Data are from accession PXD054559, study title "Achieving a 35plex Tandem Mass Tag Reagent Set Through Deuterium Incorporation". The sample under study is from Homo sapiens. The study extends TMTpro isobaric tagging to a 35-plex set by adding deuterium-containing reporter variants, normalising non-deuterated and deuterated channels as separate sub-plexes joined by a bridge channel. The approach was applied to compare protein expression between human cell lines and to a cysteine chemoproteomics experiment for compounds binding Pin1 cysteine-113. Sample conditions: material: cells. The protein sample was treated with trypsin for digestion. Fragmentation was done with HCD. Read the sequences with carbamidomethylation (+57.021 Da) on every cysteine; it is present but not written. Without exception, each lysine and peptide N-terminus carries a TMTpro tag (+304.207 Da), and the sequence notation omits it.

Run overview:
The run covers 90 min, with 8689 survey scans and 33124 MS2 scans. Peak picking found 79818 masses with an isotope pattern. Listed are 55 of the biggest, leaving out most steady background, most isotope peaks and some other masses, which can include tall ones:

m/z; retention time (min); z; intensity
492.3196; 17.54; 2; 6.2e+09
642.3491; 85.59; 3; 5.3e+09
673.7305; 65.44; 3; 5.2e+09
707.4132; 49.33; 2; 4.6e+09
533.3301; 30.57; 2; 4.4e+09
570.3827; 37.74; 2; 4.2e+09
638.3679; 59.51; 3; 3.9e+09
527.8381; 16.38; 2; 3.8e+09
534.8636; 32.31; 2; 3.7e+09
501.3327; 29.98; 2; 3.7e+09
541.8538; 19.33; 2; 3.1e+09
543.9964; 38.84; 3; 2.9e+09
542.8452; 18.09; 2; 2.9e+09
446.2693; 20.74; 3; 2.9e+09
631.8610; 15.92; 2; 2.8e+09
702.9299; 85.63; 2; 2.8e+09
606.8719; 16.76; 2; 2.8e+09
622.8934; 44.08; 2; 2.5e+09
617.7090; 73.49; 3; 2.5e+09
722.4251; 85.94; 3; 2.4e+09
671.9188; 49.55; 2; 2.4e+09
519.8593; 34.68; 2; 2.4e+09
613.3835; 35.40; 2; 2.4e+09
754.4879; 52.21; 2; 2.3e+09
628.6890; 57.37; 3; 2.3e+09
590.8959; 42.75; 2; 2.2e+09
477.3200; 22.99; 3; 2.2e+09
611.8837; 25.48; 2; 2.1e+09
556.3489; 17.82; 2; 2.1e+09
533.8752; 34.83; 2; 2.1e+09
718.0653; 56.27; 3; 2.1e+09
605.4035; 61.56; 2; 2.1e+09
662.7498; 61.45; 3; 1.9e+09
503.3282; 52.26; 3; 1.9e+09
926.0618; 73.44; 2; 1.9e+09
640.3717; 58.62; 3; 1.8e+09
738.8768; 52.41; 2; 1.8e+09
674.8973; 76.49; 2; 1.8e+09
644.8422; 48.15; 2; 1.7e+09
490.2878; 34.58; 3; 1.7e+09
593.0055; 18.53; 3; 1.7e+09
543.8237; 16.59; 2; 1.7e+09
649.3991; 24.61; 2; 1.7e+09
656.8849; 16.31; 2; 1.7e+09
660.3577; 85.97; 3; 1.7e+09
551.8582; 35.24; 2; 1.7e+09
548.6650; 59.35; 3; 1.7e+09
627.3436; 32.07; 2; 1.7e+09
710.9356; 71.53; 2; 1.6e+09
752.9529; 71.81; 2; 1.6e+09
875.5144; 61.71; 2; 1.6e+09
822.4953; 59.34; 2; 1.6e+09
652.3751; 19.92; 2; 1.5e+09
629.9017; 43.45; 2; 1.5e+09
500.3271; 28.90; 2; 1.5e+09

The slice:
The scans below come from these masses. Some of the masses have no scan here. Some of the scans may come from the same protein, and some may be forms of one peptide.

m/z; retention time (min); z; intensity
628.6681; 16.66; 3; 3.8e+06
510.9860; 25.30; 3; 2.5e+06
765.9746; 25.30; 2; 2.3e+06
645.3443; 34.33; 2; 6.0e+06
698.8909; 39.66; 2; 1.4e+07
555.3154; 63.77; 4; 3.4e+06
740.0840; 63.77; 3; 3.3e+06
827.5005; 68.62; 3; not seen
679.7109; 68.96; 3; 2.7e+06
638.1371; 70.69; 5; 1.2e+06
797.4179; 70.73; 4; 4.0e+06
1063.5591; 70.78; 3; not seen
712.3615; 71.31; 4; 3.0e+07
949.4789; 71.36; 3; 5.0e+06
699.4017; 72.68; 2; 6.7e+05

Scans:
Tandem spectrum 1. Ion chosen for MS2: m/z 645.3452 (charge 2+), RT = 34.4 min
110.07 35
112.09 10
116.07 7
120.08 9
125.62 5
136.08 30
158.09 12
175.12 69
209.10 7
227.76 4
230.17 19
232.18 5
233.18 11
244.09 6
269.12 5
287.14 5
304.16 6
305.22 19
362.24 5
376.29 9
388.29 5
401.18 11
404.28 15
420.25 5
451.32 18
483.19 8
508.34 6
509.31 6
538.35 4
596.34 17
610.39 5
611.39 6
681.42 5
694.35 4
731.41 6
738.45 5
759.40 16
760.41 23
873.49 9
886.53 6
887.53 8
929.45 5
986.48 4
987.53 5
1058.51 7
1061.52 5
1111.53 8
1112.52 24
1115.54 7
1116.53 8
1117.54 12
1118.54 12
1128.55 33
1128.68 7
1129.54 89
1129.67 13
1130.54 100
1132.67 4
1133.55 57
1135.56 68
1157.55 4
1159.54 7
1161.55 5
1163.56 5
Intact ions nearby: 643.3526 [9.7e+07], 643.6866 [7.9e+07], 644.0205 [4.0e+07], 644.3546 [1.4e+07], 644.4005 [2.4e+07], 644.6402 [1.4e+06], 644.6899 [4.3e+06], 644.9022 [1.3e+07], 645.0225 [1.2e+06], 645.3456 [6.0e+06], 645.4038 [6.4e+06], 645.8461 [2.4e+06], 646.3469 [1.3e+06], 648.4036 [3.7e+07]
Explained peaks:
imm(R-NH3): 112.09
imm(F): 120.08
imm(Y): 136.08
y1-NH3: 158.09
y1: 175.12
y2-NH3: 287.14
y2: 304.16
intact tag: 305.22
b1: 362.24
y3-NH3: 401.18
b2: 509.31
b3: 596.34
y5: 694.35
a4: 731.41
b4: 759.40
Best candidate: GFSYLNER
Probability: 0.99

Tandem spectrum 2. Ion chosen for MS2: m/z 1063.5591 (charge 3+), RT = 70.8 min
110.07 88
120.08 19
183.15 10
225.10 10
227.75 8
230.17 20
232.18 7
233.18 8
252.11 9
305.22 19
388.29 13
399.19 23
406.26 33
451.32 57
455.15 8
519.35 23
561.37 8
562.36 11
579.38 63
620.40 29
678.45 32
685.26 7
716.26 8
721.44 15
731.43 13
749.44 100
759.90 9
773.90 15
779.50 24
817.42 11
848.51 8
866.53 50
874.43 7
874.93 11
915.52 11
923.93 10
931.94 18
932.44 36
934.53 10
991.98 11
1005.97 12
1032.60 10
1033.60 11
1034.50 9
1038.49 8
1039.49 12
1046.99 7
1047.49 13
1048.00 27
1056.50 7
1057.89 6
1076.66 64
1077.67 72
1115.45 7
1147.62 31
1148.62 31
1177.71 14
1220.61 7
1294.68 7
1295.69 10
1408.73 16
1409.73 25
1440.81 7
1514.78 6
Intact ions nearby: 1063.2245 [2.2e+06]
Explained peaks:
imm(H): 110.07
imm(F): 120.08
int HS: 225.10
int NH: 252.11
intact tag: 305.22
int PSVD: 399.19
b1: 406.26
y1: 451.32
int HSDD: 455.15
b2: 519.35
y2-H2O: 561.37
y2-NH3: 562.36
y2: 579.38
b3: 620.40
y3: 678.45
a4: 721.44
b4-H2O: 731.43
b4: 749.44
y4: 779.50
y5-H2O: 848.51
y5: 866.53
b13^2+: 874.43
b13^2+ isotope: 874.93
b6-H2O: 915.52
b14^2+: 931.94
b14^2+ isotope: 932.44
b7: 1032.60
b7 isotope: 1033.60
b16-H2O^2+: 1046.99
b16-NH3^2+: 1047.49
b16-NH3^2+ isotope: 1048.00
y7: 1076.66
y7 isotope: 1077.67
b8: 1147.62
b8 isotope: 1148.62
y8: 1177.71
b9: 1294.68
b9 isotope: 1295.69
b10: 1408.73
b10 isotope: 1409.73
Best candidate: TLTEPSVDFNHSDDFTPISTVQK isolated at M+2
Probability: 0.85
Alternative assignments: TLTEPSVDFN[+0.9840]HSDDFTPISTVQK isolated at M+1, 0.10
A deamidated peptide is hard to tell from a heavier isotope of the unmodified one.

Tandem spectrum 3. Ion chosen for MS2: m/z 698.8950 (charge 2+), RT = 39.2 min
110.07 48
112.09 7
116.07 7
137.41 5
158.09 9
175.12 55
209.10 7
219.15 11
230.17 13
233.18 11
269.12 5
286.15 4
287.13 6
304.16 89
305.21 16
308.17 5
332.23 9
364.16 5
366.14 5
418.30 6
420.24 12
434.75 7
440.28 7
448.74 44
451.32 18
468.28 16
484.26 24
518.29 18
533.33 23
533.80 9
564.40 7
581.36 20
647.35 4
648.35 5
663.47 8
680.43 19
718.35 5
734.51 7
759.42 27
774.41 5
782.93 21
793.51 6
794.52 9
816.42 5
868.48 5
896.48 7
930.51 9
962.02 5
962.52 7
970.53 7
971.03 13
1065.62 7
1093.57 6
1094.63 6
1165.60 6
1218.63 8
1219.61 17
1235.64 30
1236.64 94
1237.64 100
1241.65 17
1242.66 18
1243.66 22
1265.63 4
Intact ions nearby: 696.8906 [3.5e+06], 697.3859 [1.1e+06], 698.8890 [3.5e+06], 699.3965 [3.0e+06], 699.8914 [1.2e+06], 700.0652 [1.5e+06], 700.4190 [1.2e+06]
Explained peaks:
imm(R-NH3): 112.09
y1-NH3: 158.09
y1: 175.12
y2-H2O: 286.15
y2-NH3: 287.13
y2: 304.16
intact tag: 305.21
a1: 440.28
b1: 468.28
b2: 581.36
b3: 680.43
b4: 793.51
y7: 816.42
Best candidate: YLVIQGDER
Probability: 0.99

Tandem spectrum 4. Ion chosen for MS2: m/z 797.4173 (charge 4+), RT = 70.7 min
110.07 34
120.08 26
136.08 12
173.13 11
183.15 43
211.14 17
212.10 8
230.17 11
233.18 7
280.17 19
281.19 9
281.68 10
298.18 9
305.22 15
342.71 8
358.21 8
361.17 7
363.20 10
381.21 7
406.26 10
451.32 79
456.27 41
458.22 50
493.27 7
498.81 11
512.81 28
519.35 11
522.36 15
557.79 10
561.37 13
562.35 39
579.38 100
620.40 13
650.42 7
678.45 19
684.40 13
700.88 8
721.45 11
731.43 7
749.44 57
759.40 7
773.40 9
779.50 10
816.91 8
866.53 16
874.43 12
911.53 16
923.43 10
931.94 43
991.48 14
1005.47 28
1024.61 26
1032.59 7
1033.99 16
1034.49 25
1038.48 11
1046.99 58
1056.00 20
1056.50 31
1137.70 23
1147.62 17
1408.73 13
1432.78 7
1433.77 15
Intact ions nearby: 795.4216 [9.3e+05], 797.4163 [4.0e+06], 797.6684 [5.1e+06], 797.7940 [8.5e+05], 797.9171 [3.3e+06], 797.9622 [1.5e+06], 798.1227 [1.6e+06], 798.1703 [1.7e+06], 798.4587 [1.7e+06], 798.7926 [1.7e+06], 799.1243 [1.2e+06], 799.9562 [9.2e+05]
Explained peaks:
imm(H): 110.07
imm(F): 120.08
int PI-CO: 183.15
int PI: 211.14
int PIS-H2O: 280.17
y2-NH3^2+: 281.68
int PIS: 298.18
intact tag: 305.22
b1: 406.26
y1: 451.32
b2: 519.35
y2-H2O: 561.37
y2-NH3: 562.35
y2: 579.38
b3: 620.40
y3: 678.45
b4-H2O: 731.43
b4: 749.44
b11^2+: 773.40
y4: 779.50
b12^2+: 816.91
y5: 866.53
b13^2+: 874.43
b14-NH3^2+: 923.43
b14^2+: 931.94
b15^2+: 1005.47
b7: 1032.59
b16-H2O^2+: 1046.99
b16^2+: 1056.00
b16^2+ isotope: 1056.50
b8: 1147.62
b10: 1408.73
Best candidate: TLTEPSVDFNHSDDFTPISTVQK
Probability: 0.99

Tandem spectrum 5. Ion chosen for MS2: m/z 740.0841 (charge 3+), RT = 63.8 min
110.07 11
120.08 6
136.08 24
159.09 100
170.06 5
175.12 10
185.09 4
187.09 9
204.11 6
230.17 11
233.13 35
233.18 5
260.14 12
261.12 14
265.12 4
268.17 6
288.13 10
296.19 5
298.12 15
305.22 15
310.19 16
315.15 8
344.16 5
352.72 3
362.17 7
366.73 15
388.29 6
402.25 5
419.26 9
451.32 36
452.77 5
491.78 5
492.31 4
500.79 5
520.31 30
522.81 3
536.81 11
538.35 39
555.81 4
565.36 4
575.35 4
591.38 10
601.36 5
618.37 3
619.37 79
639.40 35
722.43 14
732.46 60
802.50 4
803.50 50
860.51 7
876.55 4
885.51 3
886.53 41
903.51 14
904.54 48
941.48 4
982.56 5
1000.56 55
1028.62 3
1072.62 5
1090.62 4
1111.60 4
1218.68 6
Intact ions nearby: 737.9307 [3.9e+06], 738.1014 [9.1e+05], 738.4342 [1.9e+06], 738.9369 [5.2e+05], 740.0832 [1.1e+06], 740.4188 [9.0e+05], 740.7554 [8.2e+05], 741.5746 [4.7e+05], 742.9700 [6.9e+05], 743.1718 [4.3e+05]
Explained peaks:
imm(Y): 136.08
imm(W): 159.09
int PY-CO: 233.13
int TW-CO: 260.14
int PY: 261.12
int YT: 265.12
int TW: 288.13
intact tag: 305.22
int WQ: 315.15
int PYT-H2O: 344.16
int PYT: 362.17
b1: 419.26
y1: 451.32
y6-H2O^2+: 491.78
a2: 492.31
y6^2+: 500.79
b2: 520.31
y2: 538.35
y7-H2O^2+: 555.81
a3: 591.38
b3-H2O: 601.36
b3: 619.37
y3: 639.40
y4-H2O: 722.43
b4: 732.46
b5: 803.50
a6: 876.55
b6-H2O: 886.53
y5: 903.51
b6: 904.54
y6-H2O: 982.56
y6: 1000.56
b7-H2O: 1072.62
b7: 1090.62
y7-NH3: 1111.60
b8: 1218.68
Best candidate: NTVLATWQPYTTSK
Probability: 0.99

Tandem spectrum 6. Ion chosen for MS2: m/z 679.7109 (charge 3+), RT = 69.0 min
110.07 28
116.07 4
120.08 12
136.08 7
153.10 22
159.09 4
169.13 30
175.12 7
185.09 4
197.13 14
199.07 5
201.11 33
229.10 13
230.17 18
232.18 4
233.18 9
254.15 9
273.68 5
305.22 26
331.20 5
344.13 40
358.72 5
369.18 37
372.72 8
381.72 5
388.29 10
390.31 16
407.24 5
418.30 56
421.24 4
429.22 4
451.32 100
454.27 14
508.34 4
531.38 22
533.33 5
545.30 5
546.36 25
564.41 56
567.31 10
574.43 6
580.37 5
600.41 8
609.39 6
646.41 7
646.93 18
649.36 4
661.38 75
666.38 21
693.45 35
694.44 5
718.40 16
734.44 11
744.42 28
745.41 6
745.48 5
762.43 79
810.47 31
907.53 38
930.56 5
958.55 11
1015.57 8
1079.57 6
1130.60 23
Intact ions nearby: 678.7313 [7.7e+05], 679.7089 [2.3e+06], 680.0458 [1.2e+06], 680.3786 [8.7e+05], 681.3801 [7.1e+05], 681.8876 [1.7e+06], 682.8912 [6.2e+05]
Explained peaks:
int PV-CO: 169.13
int PV: 197.13
int PM-CO: 201.11
int PM: 229.10
int PVG: 254.15
intact tag: 305.22
int DPM: 344.13
int PVGD: 369.18
a1: 390.31
b1: 418.30
y1: 451.32
y5^2+: 454.27
b2: 546.36
y2: 564.41
b3: 661.38
a4: 734.44
b4-H2O: 744.42
b4-NH3: 745.41
b4: 762.43
y4: 810.47
y5: 907.53
a6: 930.56
b6: 958.55
b7: 1015.57
y7: 1079.57
b8: 1130.60
Best candidate: LQDTPVGDPMDLK
Probability: 0.99

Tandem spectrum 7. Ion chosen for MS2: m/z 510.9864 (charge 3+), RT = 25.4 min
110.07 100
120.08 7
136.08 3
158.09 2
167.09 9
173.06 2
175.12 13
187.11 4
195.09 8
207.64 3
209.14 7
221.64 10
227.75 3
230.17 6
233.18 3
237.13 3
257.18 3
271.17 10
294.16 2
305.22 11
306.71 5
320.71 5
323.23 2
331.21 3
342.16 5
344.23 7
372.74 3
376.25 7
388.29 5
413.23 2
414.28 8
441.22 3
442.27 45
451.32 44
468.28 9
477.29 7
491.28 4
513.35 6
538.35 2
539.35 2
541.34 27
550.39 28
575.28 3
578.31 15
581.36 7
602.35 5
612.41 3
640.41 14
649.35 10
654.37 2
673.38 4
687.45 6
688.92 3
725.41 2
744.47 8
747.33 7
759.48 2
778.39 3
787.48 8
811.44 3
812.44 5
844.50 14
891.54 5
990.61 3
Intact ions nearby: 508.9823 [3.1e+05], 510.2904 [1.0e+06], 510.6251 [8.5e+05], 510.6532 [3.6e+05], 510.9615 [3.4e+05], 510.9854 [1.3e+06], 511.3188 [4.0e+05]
Explained peaks:
imm(H): 110.07
imm(F): 120.08
int GH-CO: 167.09
int GH: 195.09
int HV-CO: 209.14
b1^2+: 221.64
int HV: 237.13
b2^2+: 271.17
int GHV: 294.16
intact tag: 305.22
b3^2+: 320.71
int FGH: 342.16
y3^2+: 344.23
y4^2+: 372.74
a1: 414.28
int VFGH: 441.22
b1: 442.27
y1: 451.32
b6^2+: 491.28
a2: 513.35
b2: 541.34
y2: 550.39
a3: 612.41
b3: 640.41
y3: 687.45
y4: 744.47
a4: 759.48
b4: 787.48
b5: 844.50
y5: 891.54
y6: 990.61
Best candidate: HVVFGHVK
Probability: 0.99

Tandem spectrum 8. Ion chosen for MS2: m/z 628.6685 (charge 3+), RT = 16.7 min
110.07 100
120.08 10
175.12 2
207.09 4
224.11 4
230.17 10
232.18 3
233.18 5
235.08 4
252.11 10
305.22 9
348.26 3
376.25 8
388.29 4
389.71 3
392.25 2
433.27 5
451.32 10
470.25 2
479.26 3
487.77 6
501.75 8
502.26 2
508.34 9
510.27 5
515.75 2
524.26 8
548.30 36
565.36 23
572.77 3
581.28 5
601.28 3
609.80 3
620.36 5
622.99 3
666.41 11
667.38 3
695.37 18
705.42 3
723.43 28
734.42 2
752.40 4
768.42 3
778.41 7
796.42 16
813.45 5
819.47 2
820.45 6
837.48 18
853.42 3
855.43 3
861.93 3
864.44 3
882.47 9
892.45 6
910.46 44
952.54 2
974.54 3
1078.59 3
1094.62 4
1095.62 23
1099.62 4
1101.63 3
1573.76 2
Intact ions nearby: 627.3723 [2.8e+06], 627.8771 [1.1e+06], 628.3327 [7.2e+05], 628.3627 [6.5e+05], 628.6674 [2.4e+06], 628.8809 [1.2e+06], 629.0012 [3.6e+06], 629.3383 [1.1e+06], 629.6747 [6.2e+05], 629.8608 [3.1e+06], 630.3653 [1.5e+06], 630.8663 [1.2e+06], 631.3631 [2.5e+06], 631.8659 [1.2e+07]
Explained peaks:
imm(H): 110.07
imm(F): 120.08
int NH-CO: 224.11
int NH: 252.11
intact tag: 305.22
a1: 348.26
b1: 376.25
b2: 433.27
y1: 451.32
y7-NH3^2+: 479.26
y7^2+: 487.77
y2: 508.34
b7-NH3^2+: 515.75
b7^2+: 524.26
b3: 548.30
y3: 565.36
b8-NH3^2+: 572.77
b8^2+: 581.28
b9-NH3^2+: 601.28
b9^2+: 609.80
precursor-NH3^3+: 622.99
y4: 666.41
a4: 667.38
b4: 695.37
y5-H2O: 705.42
y5: 723.43
a5: 768.42
b5-H2O: 778.41
b5: 796.42
y6-H2O: 819.47
y6-NH3: 820.45
y6: 837.48
a6: 882.47
b6-H2O: 892.45
b6: 910.46
y7: 974.54
Best candidate: AGDFTNHNGTGGK
Probability: 0.99

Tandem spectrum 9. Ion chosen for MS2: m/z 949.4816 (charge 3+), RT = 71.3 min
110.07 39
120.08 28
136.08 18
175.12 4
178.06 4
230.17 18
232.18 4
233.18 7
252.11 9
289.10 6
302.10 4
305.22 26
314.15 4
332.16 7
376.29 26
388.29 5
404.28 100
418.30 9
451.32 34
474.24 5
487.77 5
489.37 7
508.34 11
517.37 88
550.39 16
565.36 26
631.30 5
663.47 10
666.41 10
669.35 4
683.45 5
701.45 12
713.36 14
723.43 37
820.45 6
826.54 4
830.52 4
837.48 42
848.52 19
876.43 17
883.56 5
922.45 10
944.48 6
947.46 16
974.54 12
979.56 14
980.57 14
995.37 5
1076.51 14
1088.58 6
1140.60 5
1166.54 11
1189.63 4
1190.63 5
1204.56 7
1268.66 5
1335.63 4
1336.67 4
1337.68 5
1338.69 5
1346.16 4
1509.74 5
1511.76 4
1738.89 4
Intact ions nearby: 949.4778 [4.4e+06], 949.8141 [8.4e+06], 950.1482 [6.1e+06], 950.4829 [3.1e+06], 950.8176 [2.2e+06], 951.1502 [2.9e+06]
Compared with scan 8, the neutral mass is about 962.44 Da heavier. The peaks in common include that scan's y1, y2, y3, y4, y5, y6, y7 and y7^2+. Moved by the same mass: scan 8's b1 to 1338.69 (b9 here).
Explained peaks:
imm(H): 110.07
imm(F): 120.08
int NH: 252.11
int CQ: 289.10
intact tag: 305.22
int PSF-H2O: 314.15
int PSF: 332.16
a1: 376.29
b1: 404.28
y1: 451.32
y7^2+: 487.77
a2: 489.37
y2: 508.34
b2: 517.37
y3: 565.36
y4: 666.41
b4-H2O: 683.45
b4: 701.45
y5: 723.43
y6-NH3: 820.45
b5-H2O: 830.52
y6: 837.48
b5: 848.52
y7: 974.54
b6: 979.56
b6 isotope: 980.57
y8: 1088.58
y9: 1189.63
y9 isotope: 1190.63
b9: 1338.69
Best candidate: VIPSFMCQAGDFTNHNGTGGK
Probability: 0.99

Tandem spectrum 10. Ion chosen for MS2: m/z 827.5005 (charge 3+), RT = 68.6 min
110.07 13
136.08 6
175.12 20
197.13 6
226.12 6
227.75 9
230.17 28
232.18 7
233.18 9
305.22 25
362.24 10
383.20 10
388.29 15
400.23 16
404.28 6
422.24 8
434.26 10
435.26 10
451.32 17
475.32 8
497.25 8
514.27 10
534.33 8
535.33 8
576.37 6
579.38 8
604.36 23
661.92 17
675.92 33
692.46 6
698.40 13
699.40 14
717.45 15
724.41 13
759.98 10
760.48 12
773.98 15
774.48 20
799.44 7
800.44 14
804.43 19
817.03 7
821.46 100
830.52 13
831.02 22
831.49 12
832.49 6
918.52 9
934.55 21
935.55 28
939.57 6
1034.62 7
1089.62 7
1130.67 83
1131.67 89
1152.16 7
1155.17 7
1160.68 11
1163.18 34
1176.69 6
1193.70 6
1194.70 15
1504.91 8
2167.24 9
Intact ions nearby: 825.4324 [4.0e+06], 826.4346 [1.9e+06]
Explained peaks:
y1: 175.12
int PV: 197.13
int PQ: 226.12
intact tag: 305.22
b1: 362.24
y3-NH3: 383.20
y3: 400.23
int PPIN: 422.24
b2: 475.32
y4-NH3: 497.25
y4: 514.27
a3: 576.37
b3: 604.36
b7^2+: 675.92
b4: 717.45
y6: 724.41
b9^2+: 773.98
b9^2+ isotope: 774.48
y7-NH3: 804.43
y7: 821.46
b10^2+: 830.52
b10^2+ isotope: 831.02
b5: 831.49
b6: 918.52
y8: 934.55
y10: 1130.67
y10 isotope: 1131.67
Best candidate: GLEINSKPVLPPINPQR
Probability: 0.99

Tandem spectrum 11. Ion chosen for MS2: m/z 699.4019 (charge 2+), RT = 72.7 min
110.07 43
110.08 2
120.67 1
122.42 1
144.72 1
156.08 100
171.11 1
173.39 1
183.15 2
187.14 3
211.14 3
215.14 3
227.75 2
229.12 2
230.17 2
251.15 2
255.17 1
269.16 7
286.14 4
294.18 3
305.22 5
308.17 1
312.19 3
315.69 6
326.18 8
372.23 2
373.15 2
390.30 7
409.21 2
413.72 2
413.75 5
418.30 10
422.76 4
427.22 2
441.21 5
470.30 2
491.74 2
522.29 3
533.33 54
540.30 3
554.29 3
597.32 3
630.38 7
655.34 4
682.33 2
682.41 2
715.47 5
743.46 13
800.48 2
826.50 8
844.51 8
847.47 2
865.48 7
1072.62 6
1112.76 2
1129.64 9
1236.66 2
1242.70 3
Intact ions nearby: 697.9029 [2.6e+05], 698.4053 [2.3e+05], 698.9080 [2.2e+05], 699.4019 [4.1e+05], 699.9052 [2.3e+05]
Explained peaks:
imm(H): 110.07
y1: 156.08
int GL: 171.11
int PL-CO: 183.15
int LT-CO: 187.14
int PL: 211.14
int LT: 215.14
int LD: 229.12
y2-H2O: 251.15
y2: 269.16
int LDG: 286.14
int PLT-H2O: 294.18
intact tag: 305.22
y3-H2O: 308.17
int PLT: 312.19
y3: 326.18
a1: 390.30
b1: 418.30
int DPLT: 427.22
y4: 441.21
b2: 533.33
int PLTLD: 540.30
y5: 554.29
int PLTLDG: 597.32
b3: 630.38
y6: 655.34
a4: 715.47
b4: 743.46
b5-H2O: 826.50
b5: 844.51
y8-H2O: 847.47
y8: 865.48
b7: 1072.62
b8: 1129.64
Best candidate: IDPLTLDGLH
Probability: 0.99

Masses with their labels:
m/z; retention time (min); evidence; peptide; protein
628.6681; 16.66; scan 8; AGDFTNHNGTGGK; PPIF
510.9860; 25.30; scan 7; HVVFGHVK; PPIF
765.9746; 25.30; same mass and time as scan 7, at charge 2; HVVFGHVK; PPIF
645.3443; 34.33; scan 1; GFSYLNER; RICTOR
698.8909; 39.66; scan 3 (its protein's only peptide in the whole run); YLVIQGDER; EGFR (rests on one peptide)
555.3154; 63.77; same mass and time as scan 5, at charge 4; NTVLATWQPYTTSK; EIF2A
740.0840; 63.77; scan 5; NTVLATWQPYTTSK; EIF2A
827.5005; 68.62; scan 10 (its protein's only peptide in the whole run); GLEINSKPVLPPINPQR; SUFU (rests on one peptide)
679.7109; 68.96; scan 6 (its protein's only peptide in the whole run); LQDTPVGDPMDLK; ATP13A2 (rests on one peptide)
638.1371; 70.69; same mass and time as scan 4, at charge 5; TLTEPSVDFNHSDDFTPISTVQK; RICTOR
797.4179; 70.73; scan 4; TLTEPSVDFNHSDDFTPISTVQK; RICTOR
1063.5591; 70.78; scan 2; TLTEPSVDFNHSDDFTPISTVQK isolated at M+2; RICTOR
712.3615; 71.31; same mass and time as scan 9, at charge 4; VIPSFMCQAGDFTNHNGTGGK; PPIF
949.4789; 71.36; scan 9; VIPSFMCQAGDFTNHNGTGGK; PPIF
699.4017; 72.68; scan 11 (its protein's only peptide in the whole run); IDPLTLDGLH; CRTC1 (rests on one peptide)

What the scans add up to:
- Scans 1, 2 and 4: 2 peptides of Rapamycin-insensitive companion of mTOR (RICTOR, Q6R327). These scans cover residues 814-821 and 1133-1155 of its 1708 residues.
- Scans 7, 8 and 9: 3 peptides of Peptidyl-prolyl cis-trans isomerase F, mitochondrial (PPIF, P30405). These scans cover residues 98-118 and 168-175 of its 207 residues.